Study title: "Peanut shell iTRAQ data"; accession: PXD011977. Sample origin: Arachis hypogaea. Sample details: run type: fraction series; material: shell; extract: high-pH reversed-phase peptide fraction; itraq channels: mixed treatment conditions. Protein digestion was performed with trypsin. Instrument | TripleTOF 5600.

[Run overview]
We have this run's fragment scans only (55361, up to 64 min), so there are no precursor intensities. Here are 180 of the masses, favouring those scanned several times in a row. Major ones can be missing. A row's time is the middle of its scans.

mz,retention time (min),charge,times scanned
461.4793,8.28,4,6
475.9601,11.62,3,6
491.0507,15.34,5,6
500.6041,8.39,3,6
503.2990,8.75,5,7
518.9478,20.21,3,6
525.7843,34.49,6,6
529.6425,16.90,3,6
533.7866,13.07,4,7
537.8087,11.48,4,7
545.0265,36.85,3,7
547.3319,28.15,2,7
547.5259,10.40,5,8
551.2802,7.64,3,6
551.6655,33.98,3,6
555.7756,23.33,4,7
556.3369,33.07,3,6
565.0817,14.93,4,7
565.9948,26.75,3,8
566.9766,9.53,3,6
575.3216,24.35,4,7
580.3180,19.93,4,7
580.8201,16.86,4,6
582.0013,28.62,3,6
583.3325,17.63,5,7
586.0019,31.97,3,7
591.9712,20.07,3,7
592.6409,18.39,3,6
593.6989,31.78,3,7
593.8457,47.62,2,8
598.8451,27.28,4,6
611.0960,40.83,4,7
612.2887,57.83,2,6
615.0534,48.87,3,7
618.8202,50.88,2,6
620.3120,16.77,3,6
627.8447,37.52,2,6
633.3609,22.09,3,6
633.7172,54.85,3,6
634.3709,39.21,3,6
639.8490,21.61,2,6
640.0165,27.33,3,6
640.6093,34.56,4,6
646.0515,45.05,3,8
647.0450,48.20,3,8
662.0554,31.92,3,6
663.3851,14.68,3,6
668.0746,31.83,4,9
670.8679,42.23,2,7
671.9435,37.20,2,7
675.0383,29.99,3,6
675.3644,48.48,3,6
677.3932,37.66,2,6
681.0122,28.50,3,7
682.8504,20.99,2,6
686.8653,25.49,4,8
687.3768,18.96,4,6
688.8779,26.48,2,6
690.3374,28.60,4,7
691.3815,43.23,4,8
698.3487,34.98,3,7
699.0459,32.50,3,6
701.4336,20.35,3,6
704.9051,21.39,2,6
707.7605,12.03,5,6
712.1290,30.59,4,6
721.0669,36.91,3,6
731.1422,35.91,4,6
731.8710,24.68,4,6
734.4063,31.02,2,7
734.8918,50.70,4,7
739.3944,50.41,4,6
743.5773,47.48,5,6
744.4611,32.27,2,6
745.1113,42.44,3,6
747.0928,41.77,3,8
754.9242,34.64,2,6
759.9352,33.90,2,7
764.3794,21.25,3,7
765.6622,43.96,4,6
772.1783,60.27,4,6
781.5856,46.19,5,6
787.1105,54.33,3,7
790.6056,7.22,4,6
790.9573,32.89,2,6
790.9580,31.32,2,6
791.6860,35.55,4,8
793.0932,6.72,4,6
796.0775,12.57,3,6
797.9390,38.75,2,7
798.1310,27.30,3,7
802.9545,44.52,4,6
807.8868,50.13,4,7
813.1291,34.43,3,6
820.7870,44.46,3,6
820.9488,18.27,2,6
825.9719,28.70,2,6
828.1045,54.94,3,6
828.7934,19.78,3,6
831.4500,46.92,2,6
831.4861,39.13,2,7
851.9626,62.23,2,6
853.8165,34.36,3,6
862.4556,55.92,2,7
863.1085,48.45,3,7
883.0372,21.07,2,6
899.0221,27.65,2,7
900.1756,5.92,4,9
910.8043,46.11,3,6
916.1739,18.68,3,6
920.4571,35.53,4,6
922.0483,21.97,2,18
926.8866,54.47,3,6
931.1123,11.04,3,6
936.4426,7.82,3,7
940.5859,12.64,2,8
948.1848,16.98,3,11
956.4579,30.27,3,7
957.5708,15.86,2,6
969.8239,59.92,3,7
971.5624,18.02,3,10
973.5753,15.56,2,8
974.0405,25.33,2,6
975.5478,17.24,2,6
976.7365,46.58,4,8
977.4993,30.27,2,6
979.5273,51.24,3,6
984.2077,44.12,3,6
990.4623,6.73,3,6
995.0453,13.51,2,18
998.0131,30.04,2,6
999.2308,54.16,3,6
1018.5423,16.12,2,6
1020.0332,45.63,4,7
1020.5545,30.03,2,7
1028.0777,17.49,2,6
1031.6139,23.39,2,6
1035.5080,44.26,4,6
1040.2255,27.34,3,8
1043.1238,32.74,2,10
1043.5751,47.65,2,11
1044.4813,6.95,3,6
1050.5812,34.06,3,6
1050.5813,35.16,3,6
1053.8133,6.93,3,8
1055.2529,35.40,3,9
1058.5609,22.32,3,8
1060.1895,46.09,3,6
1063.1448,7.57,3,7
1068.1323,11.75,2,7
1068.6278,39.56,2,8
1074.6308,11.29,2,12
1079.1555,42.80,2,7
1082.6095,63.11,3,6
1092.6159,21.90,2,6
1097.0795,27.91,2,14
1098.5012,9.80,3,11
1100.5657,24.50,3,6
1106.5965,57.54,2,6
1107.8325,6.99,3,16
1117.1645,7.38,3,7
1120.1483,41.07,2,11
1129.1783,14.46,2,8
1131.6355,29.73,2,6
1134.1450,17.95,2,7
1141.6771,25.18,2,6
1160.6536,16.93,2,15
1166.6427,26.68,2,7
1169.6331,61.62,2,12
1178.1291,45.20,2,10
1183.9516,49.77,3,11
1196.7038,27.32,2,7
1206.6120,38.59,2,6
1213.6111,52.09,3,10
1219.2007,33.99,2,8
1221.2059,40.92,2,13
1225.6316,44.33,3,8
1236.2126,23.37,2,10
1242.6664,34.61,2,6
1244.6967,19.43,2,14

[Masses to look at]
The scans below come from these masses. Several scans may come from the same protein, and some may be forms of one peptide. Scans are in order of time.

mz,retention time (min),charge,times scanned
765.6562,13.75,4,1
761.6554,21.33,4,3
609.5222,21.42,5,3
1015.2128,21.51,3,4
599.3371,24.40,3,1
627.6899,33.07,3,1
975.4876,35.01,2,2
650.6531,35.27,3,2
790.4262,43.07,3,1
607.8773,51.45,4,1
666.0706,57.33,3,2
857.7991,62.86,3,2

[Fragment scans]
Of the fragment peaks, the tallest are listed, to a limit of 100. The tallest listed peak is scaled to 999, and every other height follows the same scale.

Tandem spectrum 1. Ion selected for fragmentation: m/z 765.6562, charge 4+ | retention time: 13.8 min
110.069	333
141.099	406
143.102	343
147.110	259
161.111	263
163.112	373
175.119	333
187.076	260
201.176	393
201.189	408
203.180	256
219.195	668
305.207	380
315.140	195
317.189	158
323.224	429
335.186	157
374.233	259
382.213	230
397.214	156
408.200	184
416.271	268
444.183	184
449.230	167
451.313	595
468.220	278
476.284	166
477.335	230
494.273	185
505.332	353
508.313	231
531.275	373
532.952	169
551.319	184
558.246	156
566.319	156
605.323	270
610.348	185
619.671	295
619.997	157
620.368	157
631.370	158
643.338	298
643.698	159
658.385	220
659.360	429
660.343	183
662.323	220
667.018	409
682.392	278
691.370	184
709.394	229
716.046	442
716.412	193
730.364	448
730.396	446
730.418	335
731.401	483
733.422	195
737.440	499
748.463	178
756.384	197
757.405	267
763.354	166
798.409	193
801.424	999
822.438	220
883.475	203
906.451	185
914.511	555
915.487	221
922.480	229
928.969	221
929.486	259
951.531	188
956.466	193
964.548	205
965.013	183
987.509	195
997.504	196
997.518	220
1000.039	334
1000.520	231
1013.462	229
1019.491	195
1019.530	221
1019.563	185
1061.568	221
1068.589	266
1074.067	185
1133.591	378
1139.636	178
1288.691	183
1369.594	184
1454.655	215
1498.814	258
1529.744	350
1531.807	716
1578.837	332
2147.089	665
Marked peaks: 175.12 -> y1 +R, 317.19 -> y3 +AA, 659.36 -> y6 +QDV, 730.40 -> y7 +A, 801.42 -> y8 +A, 914.51 -> y9 +L, 531.28 -> y10++ +M[Oxidation], 1019.49 -> y19++, 619.67 -> b11+++, 643.34 -> b12+++ +A, 1000.04 -> b13++ +A, 667.02 -> b13+++, 716.05 -> b14+++ +M[Oxidation]
Peptide matches:
1) [iTRAQ8plex]-VK[iTRAQ8plex]ADRDESSPYAAM[Oxidation]LAAQDVAAR (confidence 0.90)
From: 40S ribosomal protein S14 (Ahy_B03g062102, A0A444ZT52)

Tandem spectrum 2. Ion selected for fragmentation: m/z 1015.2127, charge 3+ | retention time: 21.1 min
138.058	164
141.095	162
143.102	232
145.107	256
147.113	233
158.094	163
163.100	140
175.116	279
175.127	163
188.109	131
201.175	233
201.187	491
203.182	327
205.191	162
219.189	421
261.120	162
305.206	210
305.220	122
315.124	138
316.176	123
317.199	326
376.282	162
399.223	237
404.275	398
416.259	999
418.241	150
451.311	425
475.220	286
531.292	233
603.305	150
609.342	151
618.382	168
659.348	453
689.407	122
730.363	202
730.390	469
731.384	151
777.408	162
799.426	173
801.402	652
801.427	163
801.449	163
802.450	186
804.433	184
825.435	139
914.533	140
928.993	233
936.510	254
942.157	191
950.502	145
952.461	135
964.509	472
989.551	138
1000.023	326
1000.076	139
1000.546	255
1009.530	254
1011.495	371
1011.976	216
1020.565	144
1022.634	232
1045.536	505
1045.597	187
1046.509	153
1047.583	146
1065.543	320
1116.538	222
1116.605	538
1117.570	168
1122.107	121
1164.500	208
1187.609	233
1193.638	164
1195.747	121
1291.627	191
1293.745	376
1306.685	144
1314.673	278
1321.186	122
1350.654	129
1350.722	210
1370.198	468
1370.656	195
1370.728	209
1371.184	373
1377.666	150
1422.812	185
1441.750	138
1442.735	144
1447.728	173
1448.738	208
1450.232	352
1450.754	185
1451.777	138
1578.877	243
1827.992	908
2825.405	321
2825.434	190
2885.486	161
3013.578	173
Relative to scan 1, this peptide measures about 15.98 Da lighter. Recurring here: scan 1's b13++, y1, y3, y6, y7 and y8. Moved by the same mass, divided by the ion's charge: scan 1's y19++ to 1011.50.
Marked peaks: 175.12 -> y1 +R, 317.20 -> y3 +AA, 416.26 -> y4 +V, 531.29 -> y5 +D, 659.35 -> y6 +Q, 730.39 -> y7 +A, 801.43 -> y8 +A, 1045.54 -> y10 +ML, 1116.61 -> y11 +A, 1187.61 -> y12 +A, 1350.65 -> y13 +Y, 1447.73 -> y14 +P, 1011.50 -> y19++, 404.28 -> b1 +[iTRAQ8plex]-V, 1022.63 -> b4 +K[iTRAQ8plex]AD, 1293.75 -> b6 +RD, 1422.81 -> b7 +E, 928.99 -> b11++, 964.51 -> b12++ +A, 1000.02 -> b13++ +A, 1065.54 -> b14++ +M, 1122.11 -> b15++ +L, 1314.67 -> b19++, 158.09 -> y1-NH3, 1578.88 -> b9-H2O, 376.28 -> a1, 1009.53 -> precursor-NH3+++, 1448.74 -> y14 13C
Peptide matches:
1) [iTRAQ8plex]-VK[iTRAQ8plex]ADRDESSPYAAMLAAQDVAAR (confidence 0.99)
From: 40S ribosomal protein S14 (Ahy_B03g062102, A0A444ZT52)

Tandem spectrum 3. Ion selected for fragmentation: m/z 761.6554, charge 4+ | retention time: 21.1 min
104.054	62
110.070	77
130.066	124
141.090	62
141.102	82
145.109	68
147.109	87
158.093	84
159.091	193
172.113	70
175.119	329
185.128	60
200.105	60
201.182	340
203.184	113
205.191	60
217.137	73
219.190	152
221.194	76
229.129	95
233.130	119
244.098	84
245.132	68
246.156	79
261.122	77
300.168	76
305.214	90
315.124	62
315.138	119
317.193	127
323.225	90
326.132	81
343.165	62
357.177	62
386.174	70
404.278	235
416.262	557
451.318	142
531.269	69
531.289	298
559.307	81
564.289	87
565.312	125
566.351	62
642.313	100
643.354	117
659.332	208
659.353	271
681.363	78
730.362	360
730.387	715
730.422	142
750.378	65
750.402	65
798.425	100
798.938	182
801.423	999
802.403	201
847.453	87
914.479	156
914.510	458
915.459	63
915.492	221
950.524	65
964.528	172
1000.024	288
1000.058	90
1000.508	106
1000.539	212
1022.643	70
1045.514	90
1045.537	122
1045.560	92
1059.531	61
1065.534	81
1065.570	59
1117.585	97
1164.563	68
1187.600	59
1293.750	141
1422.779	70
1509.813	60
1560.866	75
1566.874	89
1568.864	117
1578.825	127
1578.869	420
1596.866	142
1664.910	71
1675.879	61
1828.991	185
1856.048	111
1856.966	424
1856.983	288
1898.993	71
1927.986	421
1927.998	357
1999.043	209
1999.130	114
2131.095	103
The same neutral mass as scan 2, at another charge and at about the same time. Recurring here: that scan's y3, y4, y5, y6, y7, y8, y10 and y12.
Marked peaks: 175.12 -> y1 +R, 246.16 -> y2 +A, 317.19 -> y3 +A, 416.26 -> y4 +V, 531.29 -> y5 +D, 659.35 -> y6 +Q, 730.39 -> y7 +A, 801.42 -> y8 +A, 914.51 -> y9 +L, 1045.54 -> y10 +M, 1187.60 -> y12 +AA, 404.28 -> b1 +[iTRAQ8plex]-V, 1022.64 -> b4 +K[iTRAQ8plex]AD, 1293.75 -> b6 +RD, 1596.87 -> b9 +ESS, 798.94 -> b9++, 565.31 -> b10+++ +P, 1856.98 -> b11 +Y, 1928.00 -> b12 +A, 964.53 -> b12++, 643.35 -> b12+++, 1999.04 -> b13 +A, 1000.02 -> b13++, 1065.57 -> b14++ +M, 158.09 -> y1-NH3, 229.13 -> y2-NH3, 300.17 -> y3-NH3, 642.31 -> y6-NH3, 357.18 -> y7-NH3++, 802.40 -> y16-H2O++, 1578.87 -> b9-H2O, 1828.99 -> a11, 185.13 -> int. LA, 217.14 -> int. ML-CO, 233.13 -> int. PY-CO, 245.13 -> int. ML, 261.12 -> int. PY, 104.05 -> immonium M, 305.21 -> cleaved tag
Peptide matches:
1) [iTRAQ8plex]-VK[iTRAQ8plex]ADRDESSPYAAMLAAQDVAAR (confidence 0.99)
From: 40S ribosomal protein S14 (Ahy_B03g062102, A0A444ZT52)

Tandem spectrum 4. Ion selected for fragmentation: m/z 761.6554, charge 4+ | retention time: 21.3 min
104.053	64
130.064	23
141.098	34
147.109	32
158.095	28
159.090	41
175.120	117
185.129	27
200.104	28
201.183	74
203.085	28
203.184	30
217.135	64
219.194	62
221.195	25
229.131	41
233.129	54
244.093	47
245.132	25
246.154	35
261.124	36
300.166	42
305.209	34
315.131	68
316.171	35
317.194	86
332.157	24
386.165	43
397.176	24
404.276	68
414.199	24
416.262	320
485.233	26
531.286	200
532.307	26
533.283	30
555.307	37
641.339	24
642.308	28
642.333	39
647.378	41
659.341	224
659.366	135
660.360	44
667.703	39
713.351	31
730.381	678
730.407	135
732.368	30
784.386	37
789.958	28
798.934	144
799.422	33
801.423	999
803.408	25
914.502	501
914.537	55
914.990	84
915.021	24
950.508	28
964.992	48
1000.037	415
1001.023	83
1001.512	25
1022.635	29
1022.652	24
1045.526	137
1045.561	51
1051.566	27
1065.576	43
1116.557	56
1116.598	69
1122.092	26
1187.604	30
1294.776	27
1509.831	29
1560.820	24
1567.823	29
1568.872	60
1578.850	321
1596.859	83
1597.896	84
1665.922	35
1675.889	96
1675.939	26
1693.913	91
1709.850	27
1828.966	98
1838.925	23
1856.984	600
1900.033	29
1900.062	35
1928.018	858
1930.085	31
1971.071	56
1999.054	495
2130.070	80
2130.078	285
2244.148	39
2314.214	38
The same precursor as scan 3 and at about the same time. Recurring here: scan 3's y4, y5, y6, y7, y8, y9, y10 and y12.
Marked peaks: 175.12 -> y1 +R, 246.15 -> y2 +A, 317.19 -> y3 +A, 416.26 -> y4 +V, 531.29 -> y5 +D, 659.34 -> y6 +Q, 730.38 -> y7 +A, 801.42 -> y8 +A, 914.50 -> y9 +L, 1045.56 -> y10 +M, 1116.60 -> y11 +A, 1187.60 -> y12 +A, 404.28 -> b1 +[iTRAQ8plex]-V, 1022.65 -> b4 +K[iTRAQ8plex]AD, 647.38 -> b6++ +RD, 1509.83 -> b8 +ES, 1596.86 -> b9 +S, 798.93 -> b9++, 1693.91 -> b10 +P, 1856.98 -> b11 +Y, 1928.02 -> b12 +A, 1999.05 -> b13 +A, 1000.04 -> b13++, 2130.08 -> b14 +M, 1065.58 -> b14++, 1122.09 -> b15++ +L, 2314.21 -> b16 +A, 158.10 -> y1-NH3, 229.13 -> y2-NH3, 300.17 -> y3-NH3, 641.34 -> y6-H2O, 642.31 -> y6-NH3, 713.35 -> y7-NH3, 784.39 -> y8-NH3, 1578.85 -> b9-H2O, 1675.94 -> b10-H2O, 1568.87 -> a9, 1665.92 -> a10, 1900.03 -> a12, 1971.07 -> a13, 203.09 -> int. AM, 217.14 -> int. ML-CO, 233.13 -> int. PY-CO, 244.09 -> int. QD, 245.13 -> int. ML, 261.12 -> int. PY, 332.16 -> int. PYA, 386.17 -> int. AAQD, 104.05 -> immonium M, 305.21 -> cleaved tag
Peptide matches:
1) [iTRAQ8plex]-VK[iTRAQ8plex]ADRDESSPYAAMLAAQDVAAR (confidence 0.99)
From: 40S ribosomal protein S14 (Ahy_B03g062102, A0A444ZT52)

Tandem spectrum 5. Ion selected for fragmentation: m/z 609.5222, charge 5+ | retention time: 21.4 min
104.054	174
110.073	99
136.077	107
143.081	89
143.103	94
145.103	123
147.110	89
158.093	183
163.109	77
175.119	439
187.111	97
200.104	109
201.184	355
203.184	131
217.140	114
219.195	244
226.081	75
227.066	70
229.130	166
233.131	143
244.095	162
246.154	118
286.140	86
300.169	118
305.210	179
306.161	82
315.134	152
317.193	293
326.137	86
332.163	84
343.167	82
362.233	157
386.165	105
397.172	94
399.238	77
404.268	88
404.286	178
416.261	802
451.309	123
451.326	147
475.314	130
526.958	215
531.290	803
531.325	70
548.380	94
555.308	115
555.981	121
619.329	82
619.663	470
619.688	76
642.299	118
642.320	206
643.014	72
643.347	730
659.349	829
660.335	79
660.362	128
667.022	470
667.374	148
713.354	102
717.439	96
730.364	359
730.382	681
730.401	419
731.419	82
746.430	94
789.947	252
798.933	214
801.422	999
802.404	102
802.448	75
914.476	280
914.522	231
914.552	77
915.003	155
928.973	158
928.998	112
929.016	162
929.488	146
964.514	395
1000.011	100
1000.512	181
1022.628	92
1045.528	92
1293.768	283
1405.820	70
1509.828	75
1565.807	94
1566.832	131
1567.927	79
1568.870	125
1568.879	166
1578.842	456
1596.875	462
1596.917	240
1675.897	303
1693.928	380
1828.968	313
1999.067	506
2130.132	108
The same neutral mass as scan 3, in a different charge state and at about the same time. Recurring here: that scan's y3, y4, y5, y6, y7, y8, y9 and y10.
Marked peaks: 175.12 -> y1 +R, 246.15 -> y2 +A, 317.19 -> y3 +A, 416.26 -> y4 +V, 531.29 -> y5 +D, 659.35 -> y6 +Q, 730.38 -> y7 +A, 801.42 -> y8 +A, 914.52 -> y9 +L, 1045.53 -> y10 +M, 404.29 -> b1 +[iTRAQ8plex]-V, 1022.63 -> b4 +K[iTRAQ8plex]AD, 1293.77 -> b6 +RD, 1509.83 -> b8 +ES, 1596.88 -> b9 +S, 798.93 -> b9++, 1693.93 -> b10 +P, 929.00 -> b11++ +Y, 619.66 -> b11+++, 964.51 -> b12++ +A, 643.35 -> b12+++, 1999.07 -> b13 +A, 667.02 -> b13+++, 2130.13 -> b14 +M, 158.09 -> y1-NH3, 229.13 -> y2-NH3, 300.17 -> y3-NH3, 399.24 -> y4-NH3, 642.32 -> y6-NH3, 713.35 -> y7-NH3, 802.40 -> y16-H2O++, 746.43 -> b8-H2O++, 1578.84 -> b9-H2O, 789.95 -> b9-H2O++, 1675.90 -> b10-H2O, 1568.88 -> a9, 143.08 -> int. AA, 200.10 -> int. AQ, 286.14 -> int. DVA, 386.17 -> int. AAQD, 104.05 -> immonium M, 136.08 -> immonium Y, 305.21 -> cleaved tag
Peptide matches:
1) [iTRAQ8plex]-VK[iTRAQ8plex]ADRDESSPYAAMLAAQDVAAR (confidence 0.99)
From: 40S ribosomal protein S14 (Ahy_B03g062102, A0A444ZT52)

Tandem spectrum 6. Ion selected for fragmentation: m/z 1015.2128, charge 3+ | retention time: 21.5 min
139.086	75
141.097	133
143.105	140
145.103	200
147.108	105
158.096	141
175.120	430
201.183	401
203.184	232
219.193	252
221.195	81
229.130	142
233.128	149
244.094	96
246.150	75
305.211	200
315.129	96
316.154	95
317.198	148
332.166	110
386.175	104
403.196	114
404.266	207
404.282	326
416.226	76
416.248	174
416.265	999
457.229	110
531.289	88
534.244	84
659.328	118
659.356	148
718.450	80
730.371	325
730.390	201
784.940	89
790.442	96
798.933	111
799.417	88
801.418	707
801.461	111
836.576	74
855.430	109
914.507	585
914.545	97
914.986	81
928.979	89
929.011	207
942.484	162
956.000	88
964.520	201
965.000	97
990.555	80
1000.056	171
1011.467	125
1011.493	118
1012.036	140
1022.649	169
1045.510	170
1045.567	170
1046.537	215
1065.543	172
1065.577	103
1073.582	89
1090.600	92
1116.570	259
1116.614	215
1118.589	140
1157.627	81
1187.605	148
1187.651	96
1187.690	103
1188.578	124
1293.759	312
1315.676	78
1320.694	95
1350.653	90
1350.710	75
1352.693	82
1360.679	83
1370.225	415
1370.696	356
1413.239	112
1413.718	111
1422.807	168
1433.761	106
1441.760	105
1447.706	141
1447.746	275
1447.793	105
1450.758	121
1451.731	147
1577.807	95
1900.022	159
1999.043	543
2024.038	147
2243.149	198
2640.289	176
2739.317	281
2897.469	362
Same precursor as scan 2 and at about the same time. The peaks in common include that scan's y4, y5, y6, y7, y8, y12, y14 and y19++.
Marked peaks: 175.12 -> y1 +R, 317.20 -> y3 +AA, 416.27 -> y4 +V, 531.29 -> y5 +D, 659.36 -> y6 +Q, 730.39 -> y7 +A, 801.42 -> y8 +A, 914.51 -> y9 +L, 1116.57 -> y11 +AM, 1187.61 -> y12 +A, 1350.71 -> y13 +Y, 1447.75 -> y14 +P, 1011.49 -> y19++, 2640.29 -> y22 +K[iTRAQ8plex]AD, 1320.69 -> y22++, 404.28 -> b1 +[iTRAQ8plex]-V, 836.58 -> b2 +K[iTRAQ8plex], 1022.65 -> b4 +AD, 1293.76 -> b6 +RD, 1422.81 -> b7 +E, 798.93 -> b9++ +SS, 929.01 -> b11++ +PY, 964.52 -> b12++ +A, 1999.04 -> b13 +A, 1000.06 -> b13++, 1065.54 -> b14++ +M, 1157.63 -> b16++ +LA, 229.13 -> y2-NH3, 790.44 -> b9-NH3++, 956.00 -> b12-NH3++, 244.09 -> int. QD, 315.13 -> int. AQD, 403.20 -> int. PYAA, 305.21 -> cleaved tag
Peptide matches:
1) [iTRAQ8plex]-VK[iTRAQ8plex]ADRDESSPYAAMLAAQDVAAR (confidence 0.99)
From: 40S ribosomal protein S14 (Ahy_B03g062102, A0A444ZT52)

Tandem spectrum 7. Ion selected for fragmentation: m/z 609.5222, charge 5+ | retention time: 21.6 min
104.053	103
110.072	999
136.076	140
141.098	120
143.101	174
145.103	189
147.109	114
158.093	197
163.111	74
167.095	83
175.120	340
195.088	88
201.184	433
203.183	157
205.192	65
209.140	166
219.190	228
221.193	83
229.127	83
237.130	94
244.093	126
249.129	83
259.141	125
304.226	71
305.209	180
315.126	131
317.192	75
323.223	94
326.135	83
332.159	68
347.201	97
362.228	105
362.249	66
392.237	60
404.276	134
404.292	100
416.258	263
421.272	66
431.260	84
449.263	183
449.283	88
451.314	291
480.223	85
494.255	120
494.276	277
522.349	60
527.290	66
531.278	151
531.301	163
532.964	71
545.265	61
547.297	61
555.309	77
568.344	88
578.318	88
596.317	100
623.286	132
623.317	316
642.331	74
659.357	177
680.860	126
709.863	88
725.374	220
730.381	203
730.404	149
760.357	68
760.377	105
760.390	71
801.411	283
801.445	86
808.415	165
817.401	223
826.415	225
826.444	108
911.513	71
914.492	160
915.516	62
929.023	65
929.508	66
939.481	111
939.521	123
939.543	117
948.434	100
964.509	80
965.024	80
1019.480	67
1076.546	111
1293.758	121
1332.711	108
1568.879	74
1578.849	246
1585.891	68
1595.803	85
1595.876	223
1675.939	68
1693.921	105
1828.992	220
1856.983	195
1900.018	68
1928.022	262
Same precursor as scan 5 and at about the same time. The peaks in common include that scan's b12++, y1, y3, y4, y5, y6, y7 and y8.
Marked peaks: 175.12 -> y1 +R, 317.19 -> y3 +AA, 416.26 -> y4 +V, 531.28 -> y5 +D, 659.36 -> y6 +Q, 730.38 -> y7 +A, 801.41 -> y8 +A, 914.49 -> y9 +L, 404.28 -> b1 +[iTRAQ8plex]-V, 1293.76 -> b6, 532.96 -> b9+++ +ESS, 1693.92 -> b10 +P, 1856.98 -> b11 +Y, 1928.02 -> b12 +A, 964.51 -> b12++, 158.09 -> y1-NH3, 229.13 -> y2-NH3, 642.33 -> y6-NH3, 1578.85 -> b9-H2O, 1675.94 -> b10-H2O, 1828.99 -> a11, 1900.02 -> a12, 315.13 -> int. AQD, 332.16 -> int. PYA, 104.05 -> immonium M, 136.08 -> immonium Y, 305.21 -> cleaved tag
Peptide matches:
1) [iTRAQ8plex]-VK[iTRAQ8plex]ADRDESSPYAAMLAAQDVAAR (confidence 0.99)
From: 40S ribosomal protein S14 (Ahy_B03g062102, A0A444ZT52)

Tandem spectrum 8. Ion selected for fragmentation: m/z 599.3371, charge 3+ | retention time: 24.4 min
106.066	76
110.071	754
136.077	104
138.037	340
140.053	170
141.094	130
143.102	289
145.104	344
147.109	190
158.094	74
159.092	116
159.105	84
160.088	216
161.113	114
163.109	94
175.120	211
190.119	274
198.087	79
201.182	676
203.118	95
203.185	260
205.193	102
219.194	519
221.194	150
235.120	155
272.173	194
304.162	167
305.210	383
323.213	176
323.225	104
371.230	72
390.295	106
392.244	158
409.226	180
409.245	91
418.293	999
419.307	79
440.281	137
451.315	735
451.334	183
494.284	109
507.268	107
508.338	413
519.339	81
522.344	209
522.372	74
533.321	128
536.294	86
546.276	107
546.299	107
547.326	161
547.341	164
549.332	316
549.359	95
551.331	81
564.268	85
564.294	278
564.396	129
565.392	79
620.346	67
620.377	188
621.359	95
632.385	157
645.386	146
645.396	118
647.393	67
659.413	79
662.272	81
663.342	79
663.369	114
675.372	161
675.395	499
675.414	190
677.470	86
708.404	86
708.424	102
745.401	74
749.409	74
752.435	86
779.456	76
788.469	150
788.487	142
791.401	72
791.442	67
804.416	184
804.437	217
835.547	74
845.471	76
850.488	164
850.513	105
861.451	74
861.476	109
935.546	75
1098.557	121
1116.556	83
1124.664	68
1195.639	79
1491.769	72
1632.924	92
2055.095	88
Marked peaks: 451.32 -> y1 +K[iTRAQ8plex], 508.34 -> y2 +G, 645.40 -> y3 +H, 861.48 -> y5 +SE, 418.29 -> b1 +[iTRAQ8plex]-L, 547.34 -> b2 +E, 675.40 -> b3 +Q, 788.49 -> b4 +I, 935.55 -> b5 +F, 390.30 -> a1, 519.34 -> a2, 647.39 -> a3, 110.07 -> immonium H, 305.21 -> cleaved tag
Peptide matches:
1) [iTRAQ8plex]-LEQIFSEHGK[iTRAQ8plex] (confidence 0.99)
From: RRM domain-containing protein (Ahy_B01g054087, A0A445AT93)

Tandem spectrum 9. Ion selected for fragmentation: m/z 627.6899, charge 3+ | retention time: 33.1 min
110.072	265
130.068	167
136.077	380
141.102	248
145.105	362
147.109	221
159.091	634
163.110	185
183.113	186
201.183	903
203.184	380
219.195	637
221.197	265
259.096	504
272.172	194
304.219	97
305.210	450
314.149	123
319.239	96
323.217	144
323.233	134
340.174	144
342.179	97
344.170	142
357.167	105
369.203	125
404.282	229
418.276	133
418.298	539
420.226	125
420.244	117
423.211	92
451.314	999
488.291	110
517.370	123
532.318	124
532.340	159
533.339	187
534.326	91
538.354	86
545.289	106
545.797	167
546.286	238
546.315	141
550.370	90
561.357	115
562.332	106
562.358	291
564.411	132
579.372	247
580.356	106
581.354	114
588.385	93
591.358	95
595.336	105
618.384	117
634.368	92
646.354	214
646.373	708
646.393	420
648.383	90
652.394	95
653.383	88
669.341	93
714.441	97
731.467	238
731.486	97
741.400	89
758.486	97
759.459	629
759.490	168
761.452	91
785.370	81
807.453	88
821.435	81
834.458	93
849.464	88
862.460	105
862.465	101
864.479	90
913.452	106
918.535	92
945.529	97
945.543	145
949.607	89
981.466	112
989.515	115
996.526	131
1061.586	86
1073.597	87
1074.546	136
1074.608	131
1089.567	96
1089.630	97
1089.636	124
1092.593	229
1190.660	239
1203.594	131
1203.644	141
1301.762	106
Marked peaks: 451.31 -> y1 +K[iTRAQ8plex], 579.37 -> y2 +Q, 418.30 -> b1 +[iTRAQ8plex]-I, 532.34 -> b2 +N, 646.37 -> b3 +N, 759.46 -> b4 +L, 945.54 -> b5 +W, 1074.61 -> b6 +E, 1203.64 -> b7 +E, 562.36 -> y2-NH3, 918.54 -> y5-H2O, 618.38 -> a3, 731.47 -> a4, 342.18 -> int. NNL, 159.09 -> immonium W, 305.21 -> cleaved tag
Peptide matches:
1) [iTRAQ8plex]-INNLWEEVQK[iTRAQ8plex] (confidence 0.99)
From: Cell division cycle 5-like protein (Ahy_A02g007677, A0A445EDG4)

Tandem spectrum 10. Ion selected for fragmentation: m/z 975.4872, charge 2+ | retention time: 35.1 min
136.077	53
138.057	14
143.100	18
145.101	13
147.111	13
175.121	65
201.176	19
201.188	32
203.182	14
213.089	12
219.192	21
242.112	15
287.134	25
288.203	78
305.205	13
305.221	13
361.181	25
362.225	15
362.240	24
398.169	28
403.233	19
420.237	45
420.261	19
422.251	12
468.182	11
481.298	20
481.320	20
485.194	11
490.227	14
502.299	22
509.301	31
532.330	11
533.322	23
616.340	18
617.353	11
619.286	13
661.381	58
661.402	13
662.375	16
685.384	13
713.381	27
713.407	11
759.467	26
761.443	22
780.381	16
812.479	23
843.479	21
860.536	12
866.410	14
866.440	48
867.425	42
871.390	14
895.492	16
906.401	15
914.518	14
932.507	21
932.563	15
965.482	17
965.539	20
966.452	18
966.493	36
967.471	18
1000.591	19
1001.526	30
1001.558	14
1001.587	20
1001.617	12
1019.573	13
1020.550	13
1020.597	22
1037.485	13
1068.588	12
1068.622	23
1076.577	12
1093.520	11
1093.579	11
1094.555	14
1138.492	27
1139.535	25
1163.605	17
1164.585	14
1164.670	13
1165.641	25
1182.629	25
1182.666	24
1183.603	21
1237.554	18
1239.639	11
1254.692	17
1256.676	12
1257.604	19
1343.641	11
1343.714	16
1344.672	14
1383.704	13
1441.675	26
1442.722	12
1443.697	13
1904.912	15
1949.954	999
Marked peaks: 175.12 -> y1 +R, 361.18 -> y3 +AD, 490.23 -> y4 +E, 906.40 -> y8, 1138.49 -> y10 +TM, 1237.55 -> y11 +V, 619.29 -> y11++, 1441.68 -> y13 +GF, 362.24 -> b1 +[iTRAQ8plex]-G, 509.30 -> b2 +F, 713.38 -> b4 +GF, 895.49 -> b6-H2O, 1442.72 -> b11-H2O, 481.30 -> a2, 966.49 -> precursor-H2O++, 1949.95 -> precursor
Peptide matches:
1) [iTRAQ8plex]-GFGFVTMSTVEEADR (confidence 0.90)
From: RRM domain-containing protein (Ahy_B01g054087, A0A445AT93)

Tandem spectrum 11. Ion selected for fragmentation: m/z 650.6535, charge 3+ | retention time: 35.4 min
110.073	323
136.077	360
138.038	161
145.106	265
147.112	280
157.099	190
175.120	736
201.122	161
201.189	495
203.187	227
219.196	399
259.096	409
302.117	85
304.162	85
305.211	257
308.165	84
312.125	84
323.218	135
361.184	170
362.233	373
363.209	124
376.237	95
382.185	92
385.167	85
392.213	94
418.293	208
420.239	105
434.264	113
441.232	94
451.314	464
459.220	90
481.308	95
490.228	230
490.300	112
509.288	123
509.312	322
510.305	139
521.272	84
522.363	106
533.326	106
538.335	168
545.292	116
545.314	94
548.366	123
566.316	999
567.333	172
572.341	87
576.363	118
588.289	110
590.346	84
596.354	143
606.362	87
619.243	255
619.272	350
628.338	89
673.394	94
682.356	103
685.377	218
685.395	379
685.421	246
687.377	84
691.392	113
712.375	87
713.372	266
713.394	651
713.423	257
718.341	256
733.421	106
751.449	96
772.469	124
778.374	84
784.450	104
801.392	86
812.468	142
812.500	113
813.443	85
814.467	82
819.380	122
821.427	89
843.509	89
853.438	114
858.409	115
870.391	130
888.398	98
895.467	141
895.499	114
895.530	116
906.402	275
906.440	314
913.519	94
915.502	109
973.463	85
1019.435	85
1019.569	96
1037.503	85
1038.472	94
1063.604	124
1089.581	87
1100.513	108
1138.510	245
Same neutral mass as scan 10, in a different charge state and at about the same time. Shared peaks include that scan's b1, b2, b4, y1, y3, y4, y8 and y10.
Marked peaks: 175.12 -> y1 +R, 361.18 -> y3 +AD, 490.23 -> y4 +E, 619.27 -> y5 +E, 718.34 -> y6 +V, 819.38 -> y7 +T, 906.40 -> y8 +S, 1138.51 -> y10 +TM, 362.23 -> b1 +[iTRAQ8plex]-G, 509.31 -> b2 +F, 566.32 -> b3 +G, 713.39 -> b4 +F, 812.47 -> b5 +V, 913.52 -> b6 +T, 888.40 -> y8-H2O, 1019.44 -> y9-H2O, 895.50 -> b6-H2O, 481.31 -> a2, 538.34 -> a3
Peptide matches:
1) [iTRAQ8plex]-GFGFVTMSTVEEADR (confidence 0.99)
From: RRM domain-containing protein (Ahy_B01g054087, A0A445AT93)

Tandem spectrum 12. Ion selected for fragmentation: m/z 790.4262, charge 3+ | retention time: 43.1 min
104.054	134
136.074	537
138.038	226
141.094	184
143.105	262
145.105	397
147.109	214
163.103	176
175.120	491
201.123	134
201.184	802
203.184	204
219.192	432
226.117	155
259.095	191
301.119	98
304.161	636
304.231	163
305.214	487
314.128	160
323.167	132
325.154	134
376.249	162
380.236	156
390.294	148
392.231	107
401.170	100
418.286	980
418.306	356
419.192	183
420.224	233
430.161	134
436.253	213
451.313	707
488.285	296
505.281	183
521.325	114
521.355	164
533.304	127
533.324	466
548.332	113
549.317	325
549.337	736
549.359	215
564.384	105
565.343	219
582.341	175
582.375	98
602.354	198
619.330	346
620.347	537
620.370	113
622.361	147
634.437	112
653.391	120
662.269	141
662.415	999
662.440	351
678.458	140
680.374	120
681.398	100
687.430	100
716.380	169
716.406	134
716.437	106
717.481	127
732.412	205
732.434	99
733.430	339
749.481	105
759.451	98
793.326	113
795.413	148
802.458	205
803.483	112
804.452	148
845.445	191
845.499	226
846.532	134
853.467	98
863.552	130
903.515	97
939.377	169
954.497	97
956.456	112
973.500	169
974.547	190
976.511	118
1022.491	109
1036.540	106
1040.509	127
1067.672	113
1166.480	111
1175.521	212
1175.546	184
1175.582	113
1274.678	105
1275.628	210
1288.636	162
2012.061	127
Marked peaks: 175.12 -> y1 +R, 488.29 -> y4 +EIA, 716.41 -> y6 +LD, 845.45 -> y7 +E, 973.50 -> y8 +Q, 1175.55 -> y10 +SD, 1288.64 -> y11 +I, 976.51 -> y17++, 549.34 -> b2 +[iTRAQ8plex]-LM, 662.42 -> b3 +L, 956.46 -> y8-NH3, 390.29 -> a1, 634.44 -> a3, 104.05 -> immonium M, 305.21 -> cleaved tag
Peptide matches:
1) [iTRAQ8plex]-LMLPPPQISDQELDEIAR (confidence 0.99)
From: Cell division cycle 5-like protein (Ahy_A02g007677, A0A445EDG4)

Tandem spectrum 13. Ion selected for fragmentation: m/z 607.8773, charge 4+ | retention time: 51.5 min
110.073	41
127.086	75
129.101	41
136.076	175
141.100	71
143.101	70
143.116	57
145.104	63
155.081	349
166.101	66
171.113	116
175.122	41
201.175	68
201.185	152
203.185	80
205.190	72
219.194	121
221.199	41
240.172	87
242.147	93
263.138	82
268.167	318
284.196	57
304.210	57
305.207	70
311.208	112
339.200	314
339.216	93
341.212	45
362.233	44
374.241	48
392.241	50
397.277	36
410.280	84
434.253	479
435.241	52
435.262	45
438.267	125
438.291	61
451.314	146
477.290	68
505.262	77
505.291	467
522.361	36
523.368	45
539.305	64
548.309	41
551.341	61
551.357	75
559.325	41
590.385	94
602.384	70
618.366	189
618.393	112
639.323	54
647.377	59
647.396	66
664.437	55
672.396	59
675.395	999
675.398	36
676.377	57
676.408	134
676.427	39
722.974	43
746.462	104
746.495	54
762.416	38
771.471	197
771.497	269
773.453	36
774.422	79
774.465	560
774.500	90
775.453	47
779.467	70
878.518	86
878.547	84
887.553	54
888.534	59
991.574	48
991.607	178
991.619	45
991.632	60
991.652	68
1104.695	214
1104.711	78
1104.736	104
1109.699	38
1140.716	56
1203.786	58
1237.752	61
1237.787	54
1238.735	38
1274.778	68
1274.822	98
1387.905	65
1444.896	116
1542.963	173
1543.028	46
Marked peaks: 451.31 -> y1 +K[iTRAQ8plex], 304.21 -> y2++ +R, 779.47 -> y4 +GD, 878.55 -> y5 +V, 991.62 -> y6 +L, 1104.71 -> y7 +I, 1203.79 -> y8 +V, 602.38 -> y8++, 1274.82 -> y9 +A, 1387.91 -> y10 +L, 1444.90 -> y11 +G, 722.97 -> y11++, 771.50 -> y12++ +P, 434.25 -> b1 +[iTRAQ8plex]-E, 505.29 -> b2 +A, 618.37 -> b3 +I, 675.40 -> b4 +G, 774.47 -> b5 +V, 887.55 -> b6 +I, 477.29 -> a2, 590.39 -> a3, 268.17 -> int. IPG, 284.20 -> int. LAV, 339.20 -> int. PGLA, 551.36 -> int. PGLAVI
Peptide matches:
1) [iTRAQ8plex]-EAIGVIPGLAVILVGDRK[iTRAQ8plex] (confidence 0.99)
From: Uncharacterized protein (Ahy_A04g018355, A0A445DDI0)

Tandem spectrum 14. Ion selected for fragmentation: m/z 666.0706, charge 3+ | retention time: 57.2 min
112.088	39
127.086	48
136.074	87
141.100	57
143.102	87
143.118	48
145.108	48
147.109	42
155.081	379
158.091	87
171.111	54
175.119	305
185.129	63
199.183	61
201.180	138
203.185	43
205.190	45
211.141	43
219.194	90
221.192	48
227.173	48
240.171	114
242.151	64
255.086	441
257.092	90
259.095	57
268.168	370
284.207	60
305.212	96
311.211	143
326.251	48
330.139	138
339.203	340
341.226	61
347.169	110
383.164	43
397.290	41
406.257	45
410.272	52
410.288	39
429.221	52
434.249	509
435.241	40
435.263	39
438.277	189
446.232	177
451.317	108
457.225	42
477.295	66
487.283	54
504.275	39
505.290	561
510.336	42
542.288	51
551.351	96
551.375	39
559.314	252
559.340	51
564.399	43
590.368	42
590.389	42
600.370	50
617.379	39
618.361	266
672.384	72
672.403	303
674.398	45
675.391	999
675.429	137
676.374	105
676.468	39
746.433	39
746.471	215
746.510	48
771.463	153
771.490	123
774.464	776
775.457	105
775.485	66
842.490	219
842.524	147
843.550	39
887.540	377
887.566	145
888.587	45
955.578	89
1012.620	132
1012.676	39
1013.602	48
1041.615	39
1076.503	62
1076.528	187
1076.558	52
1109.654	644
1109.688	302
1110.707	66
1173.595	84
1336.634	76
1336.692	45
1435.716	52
Against scan 13, this peptide measures about 432.29 Da lighter. Recurring here: scan 13's b1, b2, b3, b4, b5 and b6. Shifted by that mass: scan 13's y4 to 347.17 (y3 here), y9 to 842.52 (y8 here), y11 to 1012.62 (y10 here).
Marked peaks: 175.12 -> y1 +R, 347.17 -> y3 +GD, 446.23 -> y4 +V, 559.31 -> y5 +L, 672.40 -> y6 +I, 771.46 -> y7 +V, 842.52 -> y8 +A, 955.58 -> y9 +L, 1012.62 -> y10 +G, 1109.65 -> y11 +P, 746.47 -> y15++, 434.25 -> b1 +[iTRAQ8plex]-E, 505.29 -> b2 +A, 618.36 -> b3 +I, 675.39 -> b4 +G, 774.46 -> b5 +V, 887.54 -> b6 +I, 1041.62 -> b8 +PG, 158.09 -> y1-NH3, 330.14 -> y3-NH3, 542.29 -> y5-NH3, 487.28 -> b2-H2O, 600.37 -> b3-H2O, 406.26 -> a1, 477.30 -> a2, 590.39 -> a3, 127.09 -> int. PG-CO, 143.12 -> int. IG-CO, 155.08 -> int. PG, 171.11 -> int. IG, 185.13 -> int. AI, 211.14 -> int. IP, 227.17 -> int. IL, 339.20 -> int. PGLA, 551.35 -> int. PGLAVI, 305.21 -> cleaved tag
Peptide matches:
1) [iTRAQ8plex]-EAIGVIPGLAVILVGDR (confidence 0.99)
From: Uncharacterized protein (Ahy_A04g018355, A0A445DDI0)

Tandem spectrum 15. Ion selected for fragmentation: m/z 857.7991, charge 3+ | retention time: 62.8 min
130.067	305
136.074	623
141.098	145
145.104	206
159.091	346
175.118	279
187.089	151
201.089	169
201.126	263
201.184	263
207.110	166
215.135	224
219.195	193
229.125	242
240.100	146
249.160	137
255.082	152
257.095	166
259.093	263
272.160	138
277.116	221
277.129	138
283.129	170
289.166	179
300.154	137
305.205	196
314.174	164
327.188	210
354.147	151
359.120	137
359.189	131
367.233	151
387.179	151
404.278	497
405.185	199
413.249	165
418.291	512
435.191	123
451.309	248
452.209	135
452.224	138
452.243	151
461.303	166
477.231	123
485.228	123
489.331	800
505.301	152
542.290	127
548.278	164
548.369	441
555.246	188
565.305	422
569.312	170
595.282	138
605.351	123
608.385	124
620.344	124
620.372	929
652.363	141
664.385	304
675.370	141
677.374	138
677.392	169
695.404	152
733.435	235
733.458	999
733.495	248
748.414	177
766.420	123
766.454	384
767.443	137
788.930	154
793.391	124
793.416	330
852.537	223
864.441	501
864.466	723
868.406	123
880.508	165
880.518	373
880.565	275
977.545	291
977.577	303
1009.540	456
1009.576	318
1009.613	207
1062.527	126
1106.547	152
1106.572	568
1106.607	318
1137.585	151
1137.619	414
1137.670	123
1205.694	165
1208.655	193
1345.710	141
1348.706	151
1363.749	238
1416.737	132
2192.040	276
Marked peaks: 175.12 -> y1 +R, 289.17 -> y2 +N, 452.22 -> y3 +Y, 565.31 -> y4 +I, 664.39 -> y5 +V, 793.42 -> y6 +E, 864.47 -> y7 +A, 977.55 -> y8 +I, 1106.57 -> y9 +E, 1363.75 -> y12 +GTV, 418.29 -> b1 +[iTRAQ8plex]-L, 489.33 -> b2 +A, 620.37 -> b3 +M, 733.46 -> b4 +L, 880.52 -> b5 +F, 1009.58 -> b6 +E, 1137.62 -> b7 +Q, 1208.66 -> b8 +A, 435.19 -> y3-NH3, 548.28 -> y4-NH3, 1345.71 -> y12-H2O, 1416.74 -> y13-H2O, 1348.71 -> b10-H2O, 300.15 -> int. AEV, 136.07 -> immonium Y
Peptide matches:
1) [iTRAQ8plex]-LAMLFEQAGTVEIAEVIYNR (confidence 0.99)
From: RRM domain-containing protein (Ahy_B01g054087, A0A445AT93)

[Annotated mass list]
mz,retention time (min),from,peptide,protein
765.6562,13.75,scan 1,[iTRAQ8plex]-VK[iTRAQ8plex]ADRDESSPYAAM[Oxidation]LAAQDVAAR,40S ribosomal protein S14 (A0A444ZT52)
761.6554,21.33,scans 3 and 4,[iTRAQ8plex]-VK[iTRAQ8plex]ADRDESSPYAAMLAAQDVAAR,40S ribosomal protein S14 (A0A444ZT52)
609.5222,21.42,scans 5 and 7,[iTRAQ8plex]-VK[iTRAQ8plex]ADRDESSPYAAMLAAQDVAAR,40S ribosomal protein S14 (A0A444ZT52)
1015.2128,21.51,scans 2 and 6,[iTRAQ8plex]-VK[iTRAQ8plex]ADRDESSPYAAMLAAQDVAAR,40S ribosomal protein S14 (A0A444ZT52)
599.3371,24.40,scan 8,[iTRAQ8plex]-LEQIFSEHGK[iTRAQ8plex],RRM domain-containing protein (A0A445AT93)
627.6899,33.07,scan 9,[iTRAQ8plex]-INNLWEEVQK[iTRAQ8plex],Cell division cycle 5-like protein (A0A445EDG4)
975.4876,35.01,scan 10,[iTRAQ8plex]-GFGFVTMSTVEEADR,RRM domain-containing protein (A0A445AT93)
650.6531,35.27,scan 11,[iTRAQ8plex]-GFGFVTMSTVEEADR,RRM domain-containing protein (A0A445AT93)
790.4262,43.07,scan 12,[iTRAQ8plex]-LMLPPPQISDQELDEIAR,Cell division cycle 5-like protein (A0A445EDG4)
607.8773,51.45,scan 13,[iTRAQ8plex]-EAIGVIPGLAVILVGDRK[iTRAQ8plex],Uncharacterized protein (A0A445DDI0)
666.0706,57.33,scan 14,[iTRAQ8plex]-EAIGVIPGLAVILVGDR,Uncharacterized protein (A0A445DDI0)
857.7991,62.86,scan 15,[iTRAQ8plex]-LAMLFEQAGTVEIAEVIYNR,RRM domain-containing protein (A0A445AT93)

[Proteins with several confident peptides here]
- Scans 8, 10, 11 and 15: 3 peptides of RRM domain-containing protein (Ahy_B01g054087, A0A445AT93). These scans cover residues 153-172, 179-193 and 247-256 of its 315 residues.
- Scans 9 and 12: 2 peptides of Cell division cycle 5-like protein (Ahy_A02g007677, A0A445EDG4). These scans cover residues 295-312 and 785-794 of its 989 residues.
- Scans 13 and 14: 2 peptides of Uncharacterized protein (Ahy_A04g018355, A0A445DDI0). These scans cover residues 109-126 of its 375 residues.